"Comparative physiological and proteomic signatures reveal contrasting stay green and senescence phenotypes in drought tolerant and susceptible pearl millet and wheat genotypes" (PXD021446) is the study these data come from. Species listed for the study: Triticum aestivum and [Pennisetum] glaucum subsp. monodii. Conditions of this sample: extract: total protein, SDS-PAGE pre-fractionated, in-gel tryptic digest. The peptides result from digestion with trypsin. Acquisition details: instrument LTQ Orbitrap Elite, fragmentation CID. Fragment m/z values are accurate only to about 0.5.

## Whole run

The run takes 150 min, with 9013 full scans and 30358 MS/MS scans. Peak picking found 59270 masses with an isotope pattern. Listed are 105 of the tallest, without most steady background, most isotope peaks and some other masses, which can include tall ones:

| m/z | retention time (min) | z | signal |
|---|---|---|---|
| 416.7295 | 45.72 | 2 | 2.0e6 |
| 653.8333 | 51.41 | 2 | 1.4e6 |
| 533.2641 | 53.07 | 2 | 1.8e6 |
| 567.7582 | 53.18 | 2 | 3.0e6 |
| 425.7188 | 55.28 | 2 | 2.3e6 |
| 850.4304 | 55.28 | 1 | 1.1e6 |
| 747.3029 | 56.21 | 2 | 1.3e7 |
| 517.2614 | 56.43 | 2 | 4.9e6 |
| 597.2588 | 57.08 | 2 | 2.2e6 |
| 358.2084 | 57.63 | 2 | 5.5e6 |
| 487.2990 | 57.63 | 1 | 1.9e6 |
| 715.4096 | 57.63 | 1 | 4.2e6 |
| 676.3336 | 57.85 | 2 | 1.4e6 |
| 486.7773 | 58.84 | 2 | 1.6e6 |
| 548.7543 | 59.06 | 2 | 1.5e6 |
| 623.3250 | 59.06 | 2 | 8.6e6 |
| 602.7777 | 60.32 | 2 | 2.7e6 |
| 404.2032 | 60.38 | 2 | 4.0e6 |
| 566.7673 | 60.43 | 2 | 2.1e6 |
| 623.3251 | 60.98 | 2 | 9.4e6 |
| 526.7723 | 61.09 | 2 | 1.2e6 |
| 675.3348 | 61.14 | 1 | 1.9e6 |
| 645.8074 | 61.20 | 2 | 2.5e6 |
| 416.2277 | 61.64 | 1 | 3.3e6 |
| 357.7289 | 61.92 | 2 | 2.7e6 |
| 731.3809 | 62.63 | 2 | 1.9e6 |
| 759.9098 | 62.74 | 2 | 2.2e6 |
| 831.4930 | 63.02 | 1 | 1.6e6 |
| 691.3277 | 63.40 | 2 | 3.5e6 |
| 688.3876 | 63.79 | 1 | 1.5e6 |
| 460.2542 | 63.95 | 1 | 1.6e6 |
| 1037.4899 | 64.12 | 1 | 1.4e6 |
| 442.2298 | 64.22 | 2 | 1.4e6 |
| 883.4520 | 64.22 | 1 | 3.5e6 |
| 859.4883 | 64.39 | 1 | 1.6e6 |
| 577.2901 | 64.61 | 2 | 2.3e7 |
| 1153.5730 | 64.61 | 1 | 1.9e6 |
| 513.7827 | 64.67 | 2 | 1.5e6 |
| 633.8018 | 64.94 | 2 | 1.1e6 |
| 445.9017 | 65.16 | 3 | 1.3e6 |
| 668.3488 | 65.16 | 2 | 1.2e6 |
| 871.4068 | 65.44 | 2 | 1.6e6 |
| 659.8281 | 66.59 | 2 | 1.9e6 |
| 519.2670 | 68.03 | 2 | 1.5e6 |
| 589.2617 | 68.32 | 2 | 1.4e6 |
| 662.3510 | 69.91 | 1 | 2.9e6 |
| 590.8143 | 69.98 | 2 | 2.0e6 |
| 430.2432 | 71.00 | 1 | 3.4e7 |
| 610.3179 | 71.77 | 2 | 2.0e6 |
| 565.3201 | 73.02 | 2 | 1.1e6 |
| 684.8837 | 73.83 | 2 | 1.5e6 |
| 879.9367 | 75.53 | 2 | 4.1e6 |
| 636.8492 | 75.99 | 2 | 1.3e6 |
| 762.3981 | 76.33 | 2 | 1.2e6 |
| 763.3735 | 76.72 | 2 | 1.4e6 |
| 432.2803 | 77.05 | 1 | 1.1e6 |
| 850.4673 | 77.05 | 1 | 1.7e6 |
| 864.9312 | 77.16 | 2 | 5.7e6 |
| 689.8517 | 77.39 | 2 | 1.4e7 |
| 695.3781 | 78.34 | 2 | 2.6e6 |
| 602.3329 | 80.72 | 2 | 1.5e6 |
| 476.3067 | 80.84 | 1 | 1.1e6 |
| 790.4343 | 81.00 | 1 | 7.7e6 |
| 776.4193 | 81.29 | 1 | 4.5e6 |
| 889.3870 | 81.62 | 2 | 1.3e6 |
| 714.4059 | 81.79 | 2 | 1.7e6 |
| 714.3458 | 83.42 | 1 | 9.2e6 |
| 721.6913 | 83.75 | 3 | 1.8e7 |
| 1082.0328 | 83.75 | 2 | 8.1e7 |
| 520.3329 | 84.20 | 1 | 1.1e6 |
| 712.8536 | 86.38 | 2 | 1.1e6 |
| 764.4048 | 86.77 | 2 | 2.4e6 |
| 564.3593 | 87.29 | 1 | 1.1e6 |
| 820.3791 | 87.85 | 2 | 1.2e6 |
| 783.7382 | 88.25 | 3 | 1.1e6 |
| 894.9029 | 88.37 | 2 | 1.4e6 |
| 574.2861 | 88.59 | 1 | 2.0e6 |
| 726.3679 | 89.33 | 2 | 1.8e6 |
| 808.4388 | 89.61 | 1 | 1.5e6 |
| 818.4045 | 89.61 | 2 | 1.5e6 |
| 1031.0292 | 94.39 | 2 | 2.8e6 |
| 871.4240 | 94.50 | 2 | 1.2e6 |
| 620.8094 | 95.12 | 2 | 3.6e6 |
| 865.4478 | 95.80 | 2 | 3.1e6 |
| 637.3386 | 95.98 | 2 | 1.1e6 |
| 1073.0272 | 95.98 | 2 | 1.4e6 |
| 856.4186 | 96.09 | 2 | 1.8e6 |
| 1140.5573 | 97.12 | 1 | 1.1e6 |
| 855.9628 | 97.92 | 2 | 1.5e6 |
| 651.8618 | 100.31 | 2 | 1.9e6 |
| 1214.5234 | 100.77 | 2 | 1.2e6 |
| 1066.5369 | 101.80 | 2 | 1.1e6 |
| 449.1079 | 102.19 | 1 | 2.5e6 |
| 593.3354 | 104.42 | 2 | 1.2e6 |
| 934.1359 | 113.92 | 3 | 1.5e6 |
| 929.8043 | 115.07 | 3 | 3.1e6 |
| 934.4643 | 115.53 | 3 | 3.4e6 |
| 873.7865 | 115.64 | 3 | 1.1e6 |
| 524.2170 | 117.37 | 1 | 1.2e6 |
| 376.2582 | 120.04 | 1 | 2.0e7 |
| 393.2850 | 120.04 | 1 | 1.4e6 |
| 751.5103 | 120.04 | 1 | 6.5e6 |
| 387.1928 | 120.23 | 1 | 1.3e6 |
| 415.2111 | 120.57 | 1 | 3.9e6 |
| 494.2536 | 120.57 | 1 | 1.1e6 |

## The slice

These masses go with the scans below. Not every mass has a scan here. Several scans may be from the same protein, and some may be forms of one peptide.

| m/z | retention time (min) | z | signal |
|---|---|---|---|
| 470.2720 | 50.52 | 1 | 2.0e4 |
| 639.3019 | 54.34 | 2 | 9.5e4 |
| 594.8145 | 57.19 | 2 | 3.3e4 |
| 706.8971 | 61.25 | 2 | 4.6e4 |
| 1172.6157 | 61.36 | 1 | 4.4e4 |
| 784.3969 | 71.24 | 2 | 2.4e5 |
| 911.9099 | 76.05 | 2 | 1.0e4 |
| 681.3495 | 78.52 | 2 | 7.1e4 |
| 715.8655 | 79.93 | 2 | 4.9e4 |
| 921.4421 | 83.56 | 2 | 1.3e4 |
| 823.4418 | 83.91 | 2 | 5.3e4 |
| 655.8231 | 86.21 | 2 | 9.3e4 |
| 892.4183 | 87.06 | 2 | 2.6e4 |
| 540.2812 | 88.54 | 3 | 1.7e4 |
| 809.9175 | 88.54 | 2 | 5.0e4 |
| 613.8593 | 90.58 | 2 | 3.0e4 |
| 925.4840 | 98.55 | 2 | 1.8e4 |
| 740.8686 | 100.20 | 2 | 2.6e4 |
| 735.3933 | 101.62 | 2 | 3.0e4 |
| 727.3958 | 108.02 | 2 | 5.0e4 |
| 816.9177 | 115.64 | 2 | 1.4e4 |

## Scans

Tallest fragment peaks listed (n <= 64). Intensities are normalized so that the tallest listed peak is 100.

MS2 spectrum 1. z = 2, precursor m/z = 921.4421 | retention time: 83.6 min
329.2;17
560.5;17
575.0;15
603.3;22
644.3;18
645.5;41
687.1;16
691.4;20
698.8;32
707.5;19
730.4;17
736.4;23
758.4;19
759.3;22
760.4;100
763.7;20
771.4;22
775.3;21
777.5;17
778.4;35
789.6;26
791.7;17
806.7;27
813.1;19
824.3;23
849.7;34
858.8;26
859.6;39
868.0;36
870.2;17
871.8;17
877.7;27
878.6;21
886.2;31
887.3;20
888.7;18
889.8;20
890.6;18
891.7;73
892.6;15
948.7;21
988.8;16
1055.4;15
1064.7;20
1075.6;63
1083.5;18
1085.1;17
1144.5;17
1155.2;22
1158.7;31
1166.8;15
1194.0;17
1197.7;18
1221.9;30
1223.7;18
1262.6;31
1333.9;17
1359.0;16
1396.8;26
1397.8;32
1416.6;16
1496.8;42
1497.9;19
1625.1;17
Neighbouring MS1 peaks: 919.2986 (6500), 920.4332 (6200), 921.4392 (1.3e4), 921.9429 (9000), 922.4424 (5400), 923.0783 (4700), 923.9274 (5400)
Suggested sequence: AFM(ox)TEK(carb)DTVDWIQAK (more likely than not, 70%) or (carb)-AFM(ox)TEKDTVDWIQAK (less likely, 15%)
The site of the modification is ambiguous.
Fragment ions, assuming the first: y_5 = 645.5, y_6 +D = 760.4, y_7 +V = 859.6, y_9 +DT = 1075.6, y_14++ = 886.2, b_10 = 1197.7, b_12 +WI = 1496.8, y_3-NH3 = 329.2, b_12 M+1 = 1497.9

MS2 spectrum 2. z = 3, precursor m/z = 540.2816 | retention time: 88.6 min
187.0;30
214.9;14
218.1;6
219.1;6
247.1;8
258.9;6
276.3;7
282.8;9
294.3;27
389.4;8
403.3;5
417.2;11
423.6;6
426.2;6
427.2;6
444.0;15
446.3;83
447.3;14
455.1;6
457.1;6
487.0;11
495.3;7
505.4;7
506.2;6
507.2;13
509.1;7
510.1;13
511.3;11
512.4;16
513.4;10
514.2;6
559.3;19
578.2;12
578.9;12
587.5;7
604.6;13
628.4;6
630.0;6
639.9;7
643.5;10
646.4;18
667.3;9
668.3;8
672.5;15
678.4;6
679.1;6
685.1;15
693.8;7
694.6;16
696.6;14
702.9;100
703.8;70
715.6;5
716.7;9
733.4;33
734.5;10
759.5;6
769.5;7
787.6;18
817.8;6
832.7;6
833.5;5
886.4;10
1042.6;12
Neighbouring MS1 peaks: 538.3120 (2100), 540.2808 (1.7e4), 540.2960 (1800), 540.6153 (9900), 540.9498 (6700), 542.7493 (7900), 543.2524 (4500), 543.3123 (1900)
Suggested sequence: DVADADSLVSSLGK(carb)AK (highly likely, 90%)
Fragment ions: y_2 +AK = 218.1, y_3 +K(carb) = 389.4, y_4 +G = 446.3, y_5 +L = 559.3, y_6 +S = 646.4, y_7 +S = 733.4, y_8++ +V = 417.2, y_13++ = 667.3, y_14++ +A = 702.9, b_6++ = 294.3, b_9 +SLV = 886.4, b_9++ = 444.0, y_6-H2O = 628.4, y_14-H2O++ = 693.8, a_2 = 187.0, y_4 M+1 = 447.3, y_7 M+1 = 734.5

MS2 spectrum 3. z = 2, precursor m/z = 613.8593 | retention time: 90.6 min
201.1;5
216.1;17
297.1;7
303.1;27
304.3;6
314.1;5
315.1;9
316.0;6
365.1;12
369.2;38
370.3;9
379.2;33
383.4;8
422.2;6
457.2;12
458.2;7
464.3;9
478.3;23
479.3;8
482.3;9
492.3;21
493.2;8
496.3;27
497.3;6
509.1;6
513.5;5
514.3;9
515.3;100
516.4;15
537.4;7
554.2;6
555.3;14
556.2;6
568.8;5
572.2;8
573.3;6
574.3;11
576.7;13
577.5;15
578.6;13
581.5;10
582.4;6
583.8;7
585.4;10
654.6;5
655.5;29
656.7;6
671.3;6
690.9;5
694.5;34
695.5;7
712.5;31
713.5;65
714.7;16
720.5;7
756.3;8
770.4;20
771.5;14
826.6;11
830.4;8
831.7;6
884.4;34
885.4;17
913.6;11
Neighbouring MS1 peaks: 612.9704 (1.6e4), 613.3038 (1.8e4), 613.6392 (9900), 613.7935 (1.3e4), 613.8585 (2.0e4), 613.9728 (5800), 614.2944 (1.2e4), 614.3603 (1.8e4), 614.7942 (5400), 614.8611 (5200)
Suggested sequence: SILSLVVPDQR (almost certain, 99%)
Fragment ions: y_2 +QR = 303.1, y_4 +PD = 515.3, y_6 +VV = 713.5, y_7 +L = 826.6, y_8 +S = 913.6, b_2 +SI = 201.1, b_3 +L = 314.1, b_5 +SL = 514.3, b_7 +VV = 712.5, b_5-H2O = 496.3, b_7-H2O = 694.5, y_4 M+1 = 516.4, y_6 M+1 = 714.7

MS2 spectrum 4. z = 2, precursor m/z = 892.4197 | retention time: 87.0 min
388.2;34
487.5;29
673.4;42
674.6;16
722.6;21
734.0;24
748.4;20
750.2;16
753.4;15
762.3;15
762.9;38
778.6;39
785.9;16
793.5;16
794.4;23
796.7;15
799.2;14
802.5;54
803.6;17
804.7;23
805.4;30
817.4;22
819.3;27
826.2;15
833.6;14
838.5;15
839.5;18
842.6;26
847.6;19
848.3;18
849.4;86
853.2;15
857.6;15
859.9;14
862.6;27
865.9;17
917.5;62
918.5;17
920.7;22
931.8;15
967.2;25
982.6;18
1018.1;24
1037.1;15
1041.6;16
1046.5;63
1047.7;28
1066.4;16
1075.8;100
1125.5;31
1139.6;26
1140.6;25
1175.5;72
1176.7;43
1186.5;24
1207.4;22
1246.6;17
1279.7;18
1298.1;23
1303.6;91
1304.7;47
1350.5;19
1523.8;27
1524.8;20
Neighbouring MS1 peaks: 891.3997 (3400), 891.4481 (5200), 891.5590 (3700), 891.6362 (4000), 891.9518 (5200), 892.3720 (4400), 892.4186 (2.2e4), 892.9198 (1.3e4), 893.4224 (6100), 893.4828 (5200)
Suggested sequence: FIGYGAEEDEWVNVR (almost certain, 99%)
Fragment ions: y_3 +NVR = 388.2, y_4 +V = 487.5, y_5 +W = 673.4, y_6 +E = 802.5, y_7 +D = 917.5, y_8 +E = 1046.5, y_9 +E = 1175.5, y_10 +A = 1246.6, y_11 +G = 1303.6, y_12++ +Y = 734.0, y_13 +G = 1523.8, b_8-H2O = 849.4, b_11-H2O = 1279.7, y_5 M+1 = 674.6, y_6 M+1 = 803.6, y_7 M+1 = 918.5, y_9 M+1 = 1176.7, y_11 M+1 = 1304.7, y_13 M+1 = 1524.8

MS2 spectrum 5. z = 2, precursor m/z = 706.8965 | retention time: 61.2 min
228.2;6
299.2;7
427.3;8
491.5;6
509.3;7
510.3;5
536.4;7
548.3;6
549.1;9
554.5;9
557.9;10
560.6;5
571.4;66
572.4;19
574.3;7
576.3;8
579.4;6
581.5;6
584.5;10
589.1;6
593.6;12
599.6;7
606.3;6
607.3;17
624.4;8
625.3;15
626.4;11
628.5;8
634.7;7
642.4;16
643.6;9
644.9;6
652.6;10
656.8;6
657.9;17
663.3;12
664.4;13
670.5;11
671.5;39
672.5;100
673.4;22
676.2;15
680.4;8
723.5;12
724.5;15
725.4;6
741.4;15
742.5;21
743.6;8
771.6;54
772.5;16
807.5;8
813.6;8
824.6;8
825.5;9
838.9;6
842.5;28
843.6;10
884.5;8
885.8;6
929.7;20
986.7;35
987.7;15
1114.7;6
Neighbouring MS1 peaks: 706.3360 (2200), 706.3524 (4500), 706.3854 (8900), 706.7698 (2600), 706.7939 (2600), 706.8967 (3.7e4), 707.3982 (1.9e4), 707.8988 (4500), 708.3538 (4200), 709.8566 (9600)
Suggested sequence: LNAQGSAVTPVTVR (almost certain, 99%)
Fragment ions: y_5 = 571.4, y_6 +T = 672.5, y_7 +V = 771.6, y_9 +SA = 929.7, y_10 +G = 986.7, y_11 +Q = 1114.7, y_11++ = 557.9, y_12++ +A = 593.6, b_2 +LN = 228.2, b_3 +A = 299.2, b_4 +Q = 427.3, b_7 +GSA = 642.4, b_8 +V = 741.4, y_12-H2O++ = 584.5, b_7-H2O = 624.4, b_7-NH3 = 625.3, b_8-H2O = 723.5, b_8-NH3 = 724.5, b_9-NH3 = 825.5, y_5-NH3 or b_6-NH3 = 554.5, b_9 or y_8 = 842.5, y_5 M+1 = 572.4, y_6 M+1 = 673.4, b_8-NH3 M+1 = 725.4, y_7 M+1 = 772.5, y_10 M+1 = 987.7

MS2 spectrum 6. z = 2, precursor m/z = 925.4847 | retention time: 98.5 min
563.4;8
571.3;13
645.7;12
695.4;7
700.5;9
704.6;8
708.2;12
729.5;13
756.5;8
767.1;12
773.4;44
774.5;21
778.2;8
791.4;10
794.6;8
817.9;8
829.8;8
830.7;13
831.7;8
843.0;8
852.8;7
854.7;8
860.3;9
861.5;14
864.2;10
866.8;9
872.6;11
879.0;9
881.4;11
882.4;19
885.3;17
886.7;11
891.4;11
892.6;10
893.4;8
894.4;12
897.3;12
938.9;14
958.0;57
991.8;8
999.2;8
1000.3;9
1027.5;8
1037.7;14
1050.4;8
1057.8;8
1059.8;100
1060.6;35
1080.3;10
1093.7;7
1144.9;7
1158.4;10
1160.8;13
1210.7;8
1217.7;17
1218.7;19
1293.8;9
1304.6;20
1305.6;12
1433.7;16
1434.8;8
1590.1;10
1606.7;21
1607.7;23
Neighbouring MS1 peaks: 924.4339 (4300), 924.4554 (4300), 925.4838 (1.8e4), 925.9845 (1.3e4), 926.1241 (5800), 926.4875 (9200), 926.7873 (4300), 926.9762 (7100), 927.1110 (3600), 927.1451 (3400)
Suggested sequence: GVFLESGTPEEFSLLPK (almost certain, 99%)
Fragment ions: y_6 = 704.6, y_9 +PEE = 1059.8, y_10 +T = 1160.8, y_11 +G = 1217.7, y_12 +S = 1304.6, y_13 +E = 1433.7, y_16++ +VFL = 897.3, b_8 = 791.4, b_15 = 1606.7, b_8-H2O = 773.4, b_8-H2O M+1 = 774.5, y_9 M+1 = 1060.6, y_12 M+1 = 1305.6, y_13 M+1 = 1434.8, b_15 M+1 = 1607.7

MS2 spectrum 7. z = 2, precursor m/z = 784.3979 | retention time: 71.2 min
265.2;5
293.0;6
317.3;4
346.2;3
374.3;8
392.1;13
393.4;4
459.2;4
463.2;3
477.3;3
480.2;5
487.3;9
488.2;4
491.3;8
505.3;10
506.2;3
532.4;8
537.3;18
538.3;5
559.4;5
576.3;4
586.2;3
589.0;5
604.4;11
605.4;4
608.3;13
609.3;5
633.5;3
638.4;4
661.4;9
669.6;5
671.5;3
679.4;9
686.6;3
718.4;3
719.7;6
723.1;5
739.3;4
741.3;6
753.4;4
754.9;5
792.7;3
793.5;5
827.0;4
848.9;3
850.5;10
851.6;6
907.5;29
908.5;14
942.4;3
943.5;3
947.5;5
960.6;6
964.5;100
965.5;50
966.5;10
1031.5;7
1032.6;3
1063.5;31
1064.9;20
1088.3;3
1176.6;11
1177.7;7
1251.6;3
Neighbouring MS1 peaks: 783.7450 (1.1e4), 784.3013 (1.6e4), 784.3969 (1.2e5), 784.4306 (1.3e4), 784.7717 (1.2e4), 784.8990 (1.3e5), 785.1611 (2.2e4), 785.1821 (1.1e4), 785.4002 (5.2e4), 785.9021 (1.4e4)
Suggested sequence: EYVIVGGGNAAGYAAR (almost certain, 99%)
Fragment ions: y_3 +AAR = 317.3, y_4 +Y = 480.2, y_5 +G = 537.3, y_6 +A = 608.3, y_7 +A = 679.4, y_8 +N = 793.5, y_9 +G = 850.5, y_10 +G = 907.5, y_11 +G = 964.5, y_12 +V = 1063.5, y_12++ = 532.4, y_13 +I = 1176.6, y_13++ = 589.0, y_14++ +V = 638.4, b_2 +EY = 293.0, b_3 +V = 392.1, b_4 +I = 505.3, b_5 +V = 604.4, b_6 +G = 661.4, b_7 +G = 718.4, b_10 +GNA = 960.6, b_11 +A = 1031.5, b_13 +GY = 1251.6, y_4-NH3 = 463.2, y_11-NH3 = 947.5, b_3-H2O = 374.3, b_4-H2O = 487.3, b_5-H2O = 586.2, b_10-H2O = 942.4, a_2 = 265.2, a_4 = 477.3, a_5 = 576.3, b_4 M+1 = 506.2, y_5 M+1 = 538.3, b_5 M+1 = 605.4, y_6 M+1 = 609.3, y_9 M+1 = 851.6, y_10 M+1 = 908.5, y_11 M+1 = 965.5, b_11 M+1 = 1032.6, y_13 M+1 = 1177.7

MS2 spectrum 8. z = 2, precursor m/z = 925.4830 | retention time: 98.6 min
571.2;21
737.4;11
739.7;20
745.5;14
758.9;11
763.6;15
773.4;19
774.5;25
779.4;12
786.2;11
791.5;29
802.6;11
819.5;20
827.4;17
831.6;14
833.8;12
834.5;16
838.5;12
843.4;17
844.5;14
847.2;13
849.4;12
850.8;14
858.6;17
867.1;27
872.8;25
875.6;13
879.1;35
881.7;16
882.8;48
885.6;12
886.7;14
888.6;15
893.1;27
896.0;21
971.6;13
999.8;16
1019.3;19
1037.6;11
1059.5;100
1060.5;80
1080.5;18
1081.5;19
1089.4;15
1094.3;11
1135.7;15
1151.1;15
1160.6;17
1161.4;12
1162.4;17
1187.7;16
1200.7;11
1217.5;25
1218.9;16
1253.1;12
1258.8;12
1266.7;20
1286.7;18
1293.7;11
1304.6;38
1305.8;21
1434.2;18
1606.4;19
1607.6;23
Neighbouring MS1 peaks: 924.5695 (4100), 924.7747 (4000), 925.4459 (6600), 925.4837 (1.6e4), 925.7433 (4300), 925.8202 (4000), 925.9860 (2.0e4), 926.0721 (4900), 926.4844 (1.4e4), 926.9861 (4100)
The same precursor as scan 6 and at about the same time. The peaks in common include that scan's b_8, y_9, y_10, y_11 and y_12.
Suggested sequence: GVFLESGTPEEFSLLPK (almost certain, 99%)
Fragment ions: y_9 = 1059.5, y_10 +T = 1160.6, y_11 +G = 1217.5, y_12 +S = 1304.6, b_8 = 791.5, b_12 = 1293.7, b_8-H2O = 773.4, y_9 M+1 = 1060.5, y_10 M+1 = 1161.4, y_12 M+1 = 1305.8

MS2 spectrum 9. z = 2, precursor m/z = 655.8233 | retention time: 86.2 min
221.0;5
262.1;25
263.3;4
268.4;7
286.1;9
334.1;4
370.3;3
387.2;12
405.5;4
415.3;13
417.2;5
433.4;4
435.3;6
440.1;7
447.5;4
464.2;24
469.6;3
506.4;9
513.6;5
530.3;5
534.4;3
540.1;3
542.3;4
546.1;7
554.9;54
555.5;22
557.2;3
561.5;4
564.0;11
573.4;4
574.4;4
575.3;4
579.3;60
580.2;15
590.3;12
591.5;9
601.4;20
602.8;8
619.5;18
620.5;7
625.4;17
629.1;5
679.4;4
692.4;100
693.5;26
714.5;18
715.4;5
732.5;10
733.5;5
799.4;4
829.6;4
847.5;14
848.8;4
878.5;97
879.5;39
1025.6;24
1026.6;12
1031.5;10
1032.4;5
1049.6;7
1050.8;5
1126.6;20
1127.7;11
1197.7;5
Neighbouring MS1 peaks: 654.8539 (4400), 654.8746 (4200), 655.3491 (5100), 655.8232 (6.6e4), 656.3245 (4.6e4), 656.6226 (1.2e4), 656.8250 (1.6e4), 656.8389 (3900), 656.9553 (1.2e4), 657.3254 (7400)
Suggested sequence: IATFWIDSDSR (almost certain, 99%)
Fragment ions: y_2 +SR = 262.1, y_4 +SD = 464.2, y_5 +D = 579.3, y_6 +I = 692.4, y_7 +W = 878.5, y_8 +F = 1025.6, y_9 +T = 1126.6, y_9++ = 564.0, y_10 +A = 1197.7, b_3 +IAT = 286.1, b_4 +F = 433.4, b_5 +W = 619.5, b_6 +I = 732.5, b_7 +D = 847.5, b_9 +SD = 1049.6, y_9-H2O++ = 554.9, y_10-H2O++ = 590.3, b_3-H2O = 268.4, b_4-H2O = 415.3, b_5-H2O = 601.4, b_6-H2O = 714.5, b_7-H2O = 829.6, b_9-H2O = 1031.5, a_4 = 405.5, y_5 M+1 = 580.2, b_5 M+1 = 620.5, y_6 M+1 = 693.5, b_6-H2O M+1 = 715.4, b_6 M+1 = 733.5, y_7 M+1 = 879.5, y_8 M+1 = 1026.6, b_9-H2O M+1 = 1032.4, b_9 M+1 = 1050.8, y_9 M+1 = 1127.7

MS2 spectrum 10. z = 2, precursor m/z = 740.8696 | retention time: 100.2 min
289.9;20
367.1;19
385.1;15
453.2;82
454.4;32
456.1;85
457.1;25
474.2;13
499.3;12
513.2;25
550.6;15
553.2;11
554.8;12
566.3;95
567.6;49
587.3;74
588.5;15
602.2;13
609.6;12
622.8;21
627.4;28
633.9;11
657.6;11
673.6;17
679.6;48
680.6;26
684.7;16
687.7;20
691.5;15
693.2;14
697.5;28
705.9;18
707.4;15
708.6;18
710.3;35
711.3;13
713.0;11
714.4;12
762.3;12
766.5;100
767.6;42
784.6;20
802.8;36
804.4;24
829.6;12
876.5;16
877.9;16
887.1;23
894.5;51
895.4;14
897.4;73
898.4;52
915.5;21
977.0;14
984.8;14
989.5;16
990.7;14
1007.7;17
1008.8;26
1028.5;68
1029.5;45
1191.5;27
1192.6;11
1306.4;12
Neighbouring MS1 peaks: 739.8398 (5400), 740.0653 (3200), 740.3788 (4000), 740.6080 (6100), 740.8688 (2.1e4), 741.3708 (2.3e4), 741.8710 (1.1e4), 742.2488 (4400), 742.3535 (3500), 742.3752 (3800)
Suggested sequence: (ac)-GESSALQSILYDR (almost certain, 99%)
Fragment ions: y_3 +YDR = 453.2, y_4 +L = 566.3, y_5 +I = 679.6, y_6 +S = 766.5, y_7 +Q = 894.5, y_12++ = 691.5, b_5 = 474.2, b_6 +L = 587.3, b_9 +QSI = 915.5, b_10 +L = 1028.5, b_11 +Y = 1191.5, y_7-H2O = 876.5, y_8-H2O = 989.5, b_4-H2O = 385.1, b_9-H2O = 897.4, y_3 M+1 = 454.4, b_6 M+1 = 588.5, y_5 M+1 = 680.6, y_6 M+1 = 767.6, y_7 M+1 = 895.4, b_9-H2O M+1 = 898.4, b_10 M+1 = 1029.5, b_11 M+1 = 1192.6

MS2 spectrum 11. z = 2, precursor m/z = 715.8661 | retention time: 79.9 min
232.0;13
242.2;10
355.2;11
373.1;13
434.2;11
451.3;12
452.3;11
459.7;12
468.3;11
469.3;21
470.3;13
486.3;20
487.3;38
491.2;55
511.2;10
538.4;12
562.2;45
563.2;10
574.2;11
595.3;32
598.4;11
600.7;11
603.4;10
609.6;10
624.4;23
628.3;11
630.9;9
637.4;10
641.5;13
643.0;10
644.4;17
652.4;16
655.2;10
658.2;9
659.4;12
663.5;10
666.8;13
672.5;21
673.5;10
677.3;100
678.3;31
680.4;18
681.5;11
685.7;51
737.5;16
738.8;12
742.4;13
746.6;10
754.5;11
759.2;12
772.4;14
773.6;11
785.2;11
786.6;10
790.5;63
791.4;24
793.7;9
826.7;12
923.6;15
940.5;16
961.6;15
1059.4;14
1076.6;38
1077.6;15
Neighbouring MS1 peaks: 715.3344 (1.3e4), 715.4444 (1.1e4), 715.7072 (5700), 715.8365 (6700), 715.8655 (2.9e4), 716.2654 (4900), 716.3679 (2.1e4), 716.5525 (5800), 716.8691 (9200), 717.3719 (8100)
Suggested sequence: GALIDK(carb)LDAGSDGR (highly likely, 90%)
Fragment ions: y_4 = 434.2, y_5 +G = 491.2, y_6 +A = 562.2, y_7 +D = 677.3, y_8 +L = 790.5, y_9 +K(carb) = 961.6, y_10 +D = 1076.6, y_11++ +I = 595.3, b_3 +GAL = 242.2, b_4 +I = 355.2, b_5 +D = 470.3, b_6 +K(carb) = 641.5, b_7 +L = 754.5, b_9 +DA = 940.5, y_8-H2O = 772.4, b_6-NH3 = 624.4, b_7-NH3 = 737.5, y_6 M+1 = 563.2, y_7 M+1 = 678.3, y_8 M+1 = 791.4, y_10 M+1 = 1077.6

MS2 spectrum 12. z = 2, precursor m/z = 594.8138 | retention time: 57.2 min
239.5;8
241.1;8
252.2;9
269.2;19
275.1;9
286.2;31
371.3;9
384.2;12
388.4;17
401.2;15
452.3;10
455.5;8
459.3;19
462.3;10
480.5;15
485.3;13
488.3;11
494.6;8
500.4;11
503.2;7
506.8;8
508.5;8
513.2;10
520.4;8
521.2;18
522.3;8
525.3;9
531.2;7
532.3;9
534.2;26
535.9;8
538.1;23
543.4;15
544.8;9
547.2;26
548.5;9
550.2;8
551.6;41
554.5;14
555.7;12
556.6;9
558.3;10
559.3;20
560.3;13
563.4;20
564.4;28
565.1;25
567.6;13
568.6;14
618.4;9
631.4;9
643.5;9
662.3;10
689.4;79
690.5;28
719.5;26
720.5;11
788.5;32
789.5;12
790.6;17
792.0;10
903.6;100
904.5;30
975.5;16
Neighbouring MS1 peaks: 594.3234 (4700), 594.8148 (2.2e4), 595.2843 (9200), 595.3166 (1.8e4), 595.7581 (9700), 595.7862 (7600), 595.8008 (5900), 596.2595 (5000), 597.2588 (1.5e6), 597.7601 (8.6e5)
Suggested sequence: NK(carb)DVTEAIQK (highly likely, 85%)
Fragment ions: y_2 +QK = 275.1, y_3 +I = 388.4, y_4 +A = 459.3, y_6 +TE = 689.4, y_7 +V = 788.5, y_8 +D = 903.6, y_8++ = 452.3, y_9++ +K(carb) = 538.1, b_2 +NK(carb) = 286.2, b_3 +D = 401.2, b_4 +V = 500.4, b_2-NH3 = 269.2, b_3-NH3 = 384.2, y_6 M+1 = 690.5, y_7 M+1 = 789.5, y_8 M+1 = 904.5

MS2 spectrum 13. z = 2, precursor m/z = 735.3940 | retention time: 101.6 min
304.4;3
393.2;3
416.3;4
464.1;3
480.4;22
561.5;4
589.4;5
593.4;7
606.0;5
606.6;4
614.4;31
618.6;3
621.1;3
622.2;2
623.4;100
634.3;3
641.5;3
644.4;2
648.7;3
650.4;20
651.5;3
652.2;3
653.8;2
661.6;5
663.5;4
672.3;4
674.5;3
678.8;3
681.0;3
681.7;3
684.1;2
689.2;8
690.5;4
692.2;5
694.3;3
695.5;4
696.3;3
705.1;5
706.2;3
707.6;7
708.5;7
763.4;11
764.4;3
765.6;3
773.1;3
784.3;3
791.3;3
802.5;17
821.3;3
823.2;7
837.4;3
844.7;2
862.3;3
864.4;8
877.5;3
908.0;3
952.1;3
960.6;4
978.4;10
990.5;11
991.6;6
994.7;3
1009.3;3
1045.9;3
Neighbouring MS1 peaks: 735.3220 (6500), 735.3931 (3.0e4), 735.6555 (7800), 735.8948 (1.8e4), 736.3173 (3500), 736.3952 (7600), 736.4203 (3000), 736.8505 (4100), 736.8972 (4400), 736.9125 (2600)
Suggested sequence: (pyro)-QLPGLNTLGISM(ox)AR (almost certain, 99%)
Fragment ions: y_3 +M(ox)AR = 393.2, y_4 +S = 480.4, y_5 +I = 593.4, y_6 +G = 650.4, y_7 +L = 763.4, y_8 +T = 864.4, y_9 +N = 978.4, y_12++ +PGL = 623.4, b_9 = 877.5, b_10 +I = 990.5, y_9-H2O = 960.6, y_12-H2O++ = 614.4, b_6-NH3 = 589.4, b_7-H2O = 689.2, b_8-H2O = 802.5, y_6 M+1 = 651.5, y_7 M+1 = 764.4, b_10 M+1 = 991.6

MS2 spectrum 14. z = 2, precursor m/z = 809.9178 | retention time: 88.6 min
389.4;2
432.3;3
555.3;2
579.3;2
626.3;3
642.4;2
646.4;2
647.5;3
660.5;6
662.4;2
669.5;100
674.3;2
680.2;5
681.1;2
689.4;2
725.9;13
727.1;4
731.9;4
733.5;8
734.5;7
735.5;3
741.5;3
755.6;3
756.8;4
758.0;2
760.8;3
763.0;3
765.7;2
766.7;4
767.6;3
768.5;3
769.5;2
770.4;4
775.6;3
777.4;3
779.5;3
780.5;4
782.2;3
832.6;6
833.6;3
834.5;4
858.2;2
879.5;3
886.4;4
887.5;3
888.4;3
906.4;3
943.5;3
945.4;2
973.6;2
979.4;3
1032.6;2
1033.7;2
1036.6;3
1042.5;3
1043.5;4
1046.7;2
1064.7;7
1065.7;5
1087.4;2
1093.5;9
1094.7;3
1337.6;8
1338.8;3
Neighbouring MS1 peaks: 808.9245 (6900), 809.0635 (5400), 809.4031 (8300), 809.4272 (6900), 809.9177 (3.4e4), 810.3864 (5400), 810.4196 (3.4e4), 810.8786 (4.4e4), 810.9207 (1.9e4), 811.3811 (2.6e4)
Suggested sequence: DVADADSLVSSLGKAK(carb) (less likely, 20%) or DVADADSLVSSLGK(carb)AK (less likely, 20%)
The site of the modification is ambiguous.
Fragment ions, assuming the first: y_3 +KAK(carb) = 389.4, y_7 = 733.5, y_8 +V = 832.6, b_7 = 674.3, b_9 +LV = 886.4, b_10 +S = 973.6, b_11-H2O = 1042.5, y_8 M+1 = 833.6

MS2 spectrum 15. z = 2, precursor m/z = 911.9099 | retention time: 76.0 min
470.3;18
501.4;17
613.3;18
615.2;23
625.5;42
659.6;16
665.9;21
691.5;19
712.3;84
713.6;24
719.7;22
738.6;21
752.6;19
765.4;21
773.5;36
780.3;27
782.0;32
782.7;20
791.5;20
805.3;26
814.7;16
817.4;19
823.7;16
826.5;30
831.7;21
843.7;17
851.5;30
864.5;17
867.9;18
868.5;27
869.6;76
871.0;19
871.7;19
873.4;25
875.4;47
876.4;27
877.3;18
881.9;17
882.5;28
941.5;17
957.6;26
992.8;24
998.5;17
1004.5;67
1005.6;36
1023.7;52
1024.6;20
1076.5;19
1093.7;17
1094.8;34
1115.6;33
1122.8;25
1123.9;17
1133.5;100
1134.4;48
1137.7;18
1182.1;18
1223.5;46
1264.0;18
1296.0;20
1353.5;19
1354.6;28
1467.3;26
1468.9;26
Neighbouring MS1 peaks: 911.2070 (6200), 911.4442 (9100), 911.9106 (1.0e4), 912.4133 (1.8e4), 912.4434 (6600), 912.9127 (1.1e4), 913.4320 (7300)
Suggested sequence: IEINGYEEYSGTEYR (almost certain, 99%)
Fragment ions: y_5 = 625.5, y_6 +S = 712.3, y_7 +Y = 875.4, y_8 +E = 1004.5, y_9 +E = 1133.5, y_11 +GY = 1353.5, b_4 = 470.3, y_7 M+1 = 876.4, y_8 M+1 = 1005.6, y_9 M+1 = 1134.4

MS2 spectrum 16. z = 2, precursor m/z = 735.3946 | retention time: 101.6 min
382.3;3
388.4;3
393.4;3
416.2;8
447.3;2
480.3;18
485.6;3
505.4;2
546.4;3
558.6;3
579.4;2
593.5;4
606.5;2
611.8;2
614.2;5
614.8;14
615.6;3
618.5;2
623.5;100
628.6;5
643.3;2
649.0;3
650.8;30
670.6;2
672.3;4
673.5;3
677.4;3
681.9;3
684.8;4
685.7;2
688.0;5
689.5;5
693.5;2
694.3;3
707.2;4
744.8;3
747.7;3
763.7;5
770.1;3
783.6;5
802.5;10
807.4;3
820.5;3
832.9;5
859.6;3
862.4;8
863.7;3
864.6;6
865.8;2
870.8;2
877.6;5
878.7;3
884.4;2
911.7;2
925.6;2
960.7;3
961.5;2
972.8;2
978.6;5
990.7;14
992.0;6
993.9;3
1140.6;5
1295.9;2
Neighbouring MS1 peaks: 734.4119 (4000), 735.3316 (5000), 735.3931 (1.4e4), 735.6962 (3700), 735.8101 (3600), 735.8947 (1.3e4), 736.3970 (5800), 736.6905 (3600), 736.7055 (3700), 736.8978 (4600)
The same precursor as scan 13 and at about the same time. The peaks in common include scan 13's y_3, y_4, y_5, y_6, y_7, y_8, y_9 and y_12++.
Suggested sequence: (pyro)-QLPGLNTLGISM(ox)AR (almost certain, 99%)
Fragment ions: y_3 +M(ox)AR = 393.4, y_4 +S = 480.3, y_5 +I = 593.5, y_6 +G = 650.8, y_7 +L = 763.7, y_8 +T = 864.6, y_9 +N = 978.6, y_12++ +PGL = 623.5, b_6 = 606.5, b_8 +TL = 820.5, b_9 +G = 877.6, b_10 +I = 990.7, b_13 +SM(ox)A = 1295.9, y_9-H2O = 960.7, y_12-H2O++ = 614.8, b_7-H2O = 689.5, b_8-H2O = 802.5, b_9-H2O = 859.6, b_10-H2O = 972.8, y_8 M+1 = 865.8, b_9 M+1 = 878.7

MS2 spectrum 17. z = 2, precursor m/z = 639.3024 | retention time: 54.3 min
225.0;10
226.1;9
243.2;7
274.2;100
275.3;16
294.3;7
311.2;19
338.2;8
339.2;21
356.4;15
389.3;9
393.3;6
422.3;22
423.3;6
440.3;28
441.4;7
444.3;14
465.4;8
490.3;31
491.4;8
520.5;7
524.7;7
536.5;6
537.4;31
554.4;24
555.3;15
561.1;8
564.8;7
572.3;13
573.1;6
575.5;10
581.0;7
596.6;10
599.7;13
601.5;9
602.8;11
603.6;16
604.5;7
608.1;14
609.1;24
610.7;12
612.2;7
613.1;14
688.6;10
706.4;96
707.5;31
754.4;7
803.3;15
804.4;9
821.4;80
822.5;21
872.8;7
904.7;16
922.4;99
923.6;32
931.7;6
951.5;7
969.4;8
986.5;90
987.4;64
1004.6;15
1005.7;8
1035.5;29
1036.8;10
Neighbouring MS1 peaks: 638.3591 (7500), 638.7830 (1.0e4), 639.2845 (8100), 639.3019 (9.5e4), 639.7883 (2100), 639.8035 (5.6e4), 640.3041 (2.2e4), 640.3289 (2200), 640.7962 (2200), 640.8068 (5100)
Suggested sequence: QNITDSETDVR (almost certain, 99%)
Fragment ions: y_2 +VR = 274.2, y_3 +D = 389.3, y_4 +T = 490.3, y_6 +SE = 706.4, y_7 +D = 821.4, y_8 +T = 922.4, y_9 +I = 1035.5, y_10++ +N = 575.5, b_2 +QN = 243.2, b_3 +I = 356.4, b_5 +TD = 572.3, b_3-H2O = 338.2, b_3-NH3 = 339.2, b_4-NH3 = 440.3, b_9-H2O = 986.5, b_4-NH3 M+1 = 441.4, y_4 M+1 = 491.4, b_5 M+1 = 573.1, y_6 M+1 = 707.5, y_7 M+1 = 822.5, y_8 M+1 = 923.6, b_9-H2O M+1 = 987.4

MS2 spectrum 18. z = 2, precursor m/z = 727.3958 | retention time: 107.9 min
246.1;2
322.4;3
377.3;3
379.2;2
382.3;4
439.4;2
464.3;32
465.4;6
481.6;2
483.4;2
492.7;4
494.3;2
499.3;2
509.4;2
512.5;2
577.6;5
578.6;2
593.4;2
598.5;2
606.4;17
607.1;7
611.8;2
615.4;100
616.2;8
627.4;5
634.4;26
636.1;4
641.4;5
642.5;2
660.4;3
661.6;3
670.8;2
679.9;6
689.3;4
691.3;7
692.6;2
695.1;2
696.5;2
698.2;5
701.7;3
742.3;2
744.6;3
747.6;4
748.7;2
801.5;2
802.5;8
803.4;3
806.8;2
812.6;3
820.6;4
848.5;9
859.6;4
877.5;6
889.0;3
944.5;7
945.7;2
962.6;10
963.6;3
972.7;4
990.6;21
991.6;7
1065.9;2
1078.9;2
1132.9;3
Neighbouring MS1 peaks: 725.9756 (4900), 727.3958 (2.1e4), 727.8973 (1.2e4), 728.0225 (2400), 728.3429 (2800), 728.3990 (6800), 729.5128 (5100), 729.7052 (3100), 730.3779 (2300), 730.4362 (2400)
Compared with scan 13, this peptide measures about 16.00 Da lighter. The peaks in common include that scan's b_9 and b_10. Moved by the same mass: scan 13's y_3 to 377.3, y_4 to 464.3, y_6 to 634.4, y_8 to 848.5, y_9 to 962.6.
Suggested sequence: (pyro)-QLPGLNTLGISMAR (almost certain, 99%)
Fragment ions: y_3 +MAR = 377.3, y_4 +S = 464.3, y_6 +GI = 634.4, y_8 +TL = 848.5, y_9 +N = 962.6, y_12++ +PGL = 615.4, b_3 +(pyro)-QLP = 322.4, b_4 +G = 379.2, b_6 +LN = 606.4, b_8 +TL = 820.6, b_9 +G = 877.5, b_10 +I = 990.6, y_9-H2O = 944.5, b_8-H2O = 802.5, b_9-H2O = 859.6, b_10-H2O = 972.7, y_4 M+1 = 465.4, y_9-H2O M+1 = 945.7, y_9 M+1 = 963.6, b_10 M+1 = 991.6

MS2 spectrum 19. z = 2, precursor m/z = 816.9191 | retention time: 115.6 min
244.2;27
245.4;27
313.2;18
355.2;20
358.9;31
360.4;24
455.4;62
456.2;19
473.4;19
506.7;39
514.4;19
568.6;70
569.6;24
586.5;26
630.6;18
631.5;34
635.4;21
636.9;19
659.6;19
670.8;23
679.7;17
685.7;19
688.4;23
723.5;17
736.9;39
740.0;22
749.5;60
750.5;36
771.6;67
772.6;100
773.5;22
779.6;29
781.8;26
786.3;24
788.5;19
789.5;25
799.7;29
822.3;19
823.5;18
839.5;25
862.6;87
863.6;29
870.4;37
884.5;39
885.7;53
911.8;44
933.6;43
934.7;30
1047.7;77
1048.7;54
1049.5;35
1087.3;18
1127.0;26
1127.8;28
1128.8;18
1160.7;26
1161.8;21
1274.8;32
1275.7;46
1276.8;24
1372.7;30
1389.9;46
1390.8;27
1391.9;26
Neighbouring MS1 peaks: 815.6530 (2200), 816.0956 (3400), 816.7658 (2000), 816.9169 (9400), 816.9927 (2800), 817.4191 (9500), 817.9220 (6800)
Suggested sequence: (pyro)-QFLTLNALNEFDPK (almost certain, 99%)
Fragment ions: y_2 +PK = 244.2, y_5 +EFD = 635.4, y_6 +N = 749.5, y_7 +L = 862.6, y_8 +A = 933.6, y_9 +N = 1047.7, y_10 +L = 1160.7, y_11++ +T = 631.5, b_4 = 473.4, b_5 +L = 586.5, b_7 +NA = 771.6, b_8 +L = 884.5, b_10 +NE = 1127.8, b_11 +F = 1274.8, b_12 +D = 1389.9, b_3-NH3 = 355.2, b_4-H2O = 455.4, b_12-NH3 = 1372.7, b_4-H2O M+1 = 456.2, y_6 M+1 = 750.5, y_7 M+1 = 863.6, y_8 M+1 = 934.7, y_9 M+1 = 1048.7, b_10 M+1 = 1128.8, y_10 M+1 = 1161.8, b_12 M+1 = 1390.8

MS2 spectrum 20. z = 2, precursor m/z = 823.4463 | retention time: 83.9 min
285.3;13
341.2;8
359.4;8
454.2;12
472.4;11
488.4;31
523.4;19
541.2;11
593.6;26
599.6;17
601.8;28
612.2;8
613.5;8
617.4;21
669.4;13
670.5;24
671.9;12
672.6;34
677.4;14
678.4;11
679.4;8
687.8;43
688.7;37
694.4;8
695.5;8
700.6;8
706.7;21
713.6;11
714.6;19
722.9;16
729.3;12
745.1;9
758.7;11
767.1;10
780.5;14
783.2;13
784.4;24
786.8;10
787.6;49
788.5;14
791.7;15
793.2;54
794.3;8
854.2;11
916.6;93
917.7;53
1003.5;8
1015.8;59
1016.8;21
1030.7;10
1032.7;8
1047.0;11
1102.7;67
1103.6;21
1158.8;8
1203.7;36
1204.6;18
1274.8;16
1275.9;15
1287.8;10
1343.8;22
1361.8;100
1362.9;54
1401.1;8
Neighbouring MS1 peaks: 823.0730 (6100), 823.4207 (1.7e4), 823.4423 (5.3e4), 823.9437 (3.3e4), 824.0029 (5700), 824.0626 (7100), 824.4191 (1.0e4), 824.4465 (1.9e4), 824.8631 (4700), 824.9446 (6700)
Suggested sequence: LK(carb)SATSVEDALEIAR (more likely than not, 80%) or (carb)-LKSATSVEDALEIAR (less likely, 10%)
The site of the modification is ambiguous.
Fragment ions, assuming the first: y_3 +IAR = 359.4, y_4 +E = 488.4, y_6 +AL = 672.6, y_7 +D = 787.6, y_8 +E = 916.6, y_9 +V = 1015.8, y_10 +S = 1102.7, y_11 +T = 1203.7, y_12 +A = 1274.8, y_13 +S = 1361.8, y_14++ +K(carb) = 767.1, b_2 +LK(carb) = 285.3, b_11 = 1158.8, b_12 +E = 1287.8, b_13 +I = 1401.1, y_3-H2O = 341.2, y_13-H2O = 1343.8, b_6-H2O = 613.5, b_7-NH3 = 713.6, y_7 M+1 = 788.5, y_8 M+1 = 917.7, y_9 M+1 = 1016.8, y_10 M+1 = 1103.6, y_11 M+1 = 1204.6, y_12 M+1 = 1275.9, y_13 M+1 = 1362.9

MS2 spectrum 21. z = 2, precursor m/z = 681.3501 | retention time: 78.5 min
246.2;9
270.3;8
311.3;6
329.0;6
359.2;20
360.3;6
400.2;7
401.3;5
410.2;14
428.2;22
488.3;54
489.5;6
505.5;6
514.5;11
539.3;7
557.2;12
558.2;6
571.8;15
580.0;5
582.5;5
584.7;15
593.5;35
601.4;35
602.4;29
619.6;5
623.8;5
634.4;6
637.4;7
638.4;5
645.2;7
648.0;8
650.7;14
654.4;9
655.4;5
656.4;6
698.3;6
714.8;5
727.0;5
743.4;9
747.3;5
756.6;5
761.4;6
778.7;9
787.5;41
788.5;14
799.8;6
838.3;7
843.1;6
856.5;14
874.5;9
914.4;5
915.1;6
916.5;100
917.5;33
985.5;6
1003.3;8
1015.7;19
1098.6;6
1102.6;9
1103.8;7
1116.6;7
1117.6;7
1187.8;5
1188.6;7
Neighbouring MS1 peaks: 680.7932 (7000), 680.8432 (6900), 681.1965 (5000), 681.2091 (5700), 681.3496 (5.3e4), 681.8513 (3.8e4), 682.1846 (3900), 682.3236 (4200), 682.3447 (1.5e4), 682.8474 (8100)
Suggested sequence: SATSVEDALEIAR (almost certain, 99%)
Fragment ions: y_2 +AR = 246.2, y_3 +I = 359.2, y_4 +E = 488.3, y_5 +L = 601.4, y_7 +DA = 787.5, y_8 +E = 916.5, y_9 +V = 1015.7, y_10 +S = 1102.6, b_8 = 761.4, b_9 +L = 874.5, b_11 +EI = 1116.6, y_6-H2O = 654.4, y_11-H2O++ = 593.5, b_5-H2O = 428.2, b_8-H2O = 743.4, b_9-H2O = 856.5, b_10-H2O = 985.5, b_11-H2O = 1098.6, y_3 M+1 = 360.3, y_4 M+1 = 489.5, y_7 M+1 = 788.5, y_8 M+1 = 917.5

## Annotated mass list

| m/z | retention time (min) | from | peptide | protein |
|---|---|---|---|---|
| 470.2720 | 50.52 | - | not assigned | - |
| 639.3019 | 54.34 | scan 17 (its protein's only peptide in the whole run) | QNITDSETDVR | methionine S-methyltransferase (A0A9R1H4M7) (rests on one peptide) |
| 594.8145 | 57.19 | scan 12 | NK(carb)DVTEAIQK | ERBB-3 BINDING PROTEIN 1 (A0A3B5YZ06) |
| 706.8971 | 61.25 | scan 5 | LNAQGSAVTPVTVR | Germin-like protein (A0A9R1EXC7) |
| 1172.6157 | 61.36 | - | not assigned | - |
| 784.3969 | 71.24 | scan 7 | EYVIVGGGNAAGYAAR | monodehydroascorbate reductase (NADH) (A0A9R1MKQ6) |
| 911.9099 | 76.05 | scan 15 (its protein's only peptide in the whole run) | IEINGYEEYSGTEYR | Glycoside hydrolase family 31 N-terminal domain-containing protein (A0A3B5Y0Y4) (rests on one peptide) |
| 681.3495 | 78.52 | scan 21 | SATSVEDALEIAR | monodehydroascorbate reductase (NADH) (A0A9R1MKQ6) |
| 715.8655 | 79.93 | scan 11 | GALIDK(carb)LDAGSDGR | monodehydroascorbate reductase (NADH) (A0A9R1MKQ6) |
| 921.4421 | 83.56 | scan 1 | AFM(ox)TEK(carb)DTVDWIQAK (site uncertain) | Germin-like protein (A0A9R1EXC7) |
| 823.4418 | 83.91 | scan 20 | LK(carb)SATSVEDALEIAR (site uncertain) | monodehydroascorbate reductase (NADH) (A0A9R1MKQ6) |
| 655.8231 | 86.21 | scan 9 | IATFWIDSDSR | monodehydroascorbate reductase (NADH) (A0A9R1MKQ6) |
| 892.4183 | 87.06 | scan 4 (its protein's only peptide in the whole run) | FIGYGAEEDEWVNVR | SAWADEE domain-containing protein (A0A9R1HHN9) (rests on one peptide) |
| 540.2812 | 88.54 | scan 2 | DVADADSLVSSLGK(carb)AK | monodehydroascorbate reductase (NADH) (A0A9R1MKQ6) |
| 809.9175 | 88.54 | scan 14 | DVADADSLVSSLGKAK(carb) (only a guess) | monodehydroascorbate reductase (NADH) (A0A9R1MKQ6), if the peptide is right |
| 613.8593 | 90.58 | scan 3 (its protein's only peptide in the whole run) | SILSLVVPDQR | Uncharacterized protein (W5CRU6) (rests on one peptide) |
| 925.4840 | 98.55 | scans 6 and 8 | GVFLESGTPEEFSLLPK | monodehydroascorbate reductase (NADH) (A0A9R1MKQ6) |
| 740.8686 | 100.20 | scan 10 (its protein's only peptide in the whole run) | (ac)-GESSALQSILYDR | Methylthioribose-1-phosphate isomerase (A0A3B6IR05) (rests on one peptide) |
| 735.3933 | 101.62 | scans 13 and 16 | (pyro)-QLPGLNTLGISM(ox)AR | Germin-like protein (A0A9R1EXC7) |
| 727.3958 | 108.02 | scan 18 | (pyro)-QLPGLNTLGISMAR | Germin-like protein (A0A9R1EXC7) |
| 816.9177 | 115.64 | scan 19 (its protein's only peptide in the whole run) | (pyro)-QFLTLNALNEFDPK | Eukaryotic translation initiation factor 3 subunit D (A0A3B5Z5F1) (rests on one peptide) |

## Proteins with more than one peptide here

- Scans 1, 5, 13, 16 and 18: 3 peptides of Germin-like protein (CAMPLR22A2D_LOCUS4591, A0A9R1EXC7, Triticum aestivum). These scans cover residues 74-101 and 210-224 of its 270 residues.
- Scans 2, 6, 7, 8, 9, 11, 20 and 21: 7 peptides of monodehydroascorbate reductase (NADH) (CFC21_109437, A0A9R1MKQ6, Triticum aestivum). These scans cover residues 74-89, 214-229, 290-303, 445-455, 458-474 and 487-501 of its 504 residues. Scan 14 may belong here too.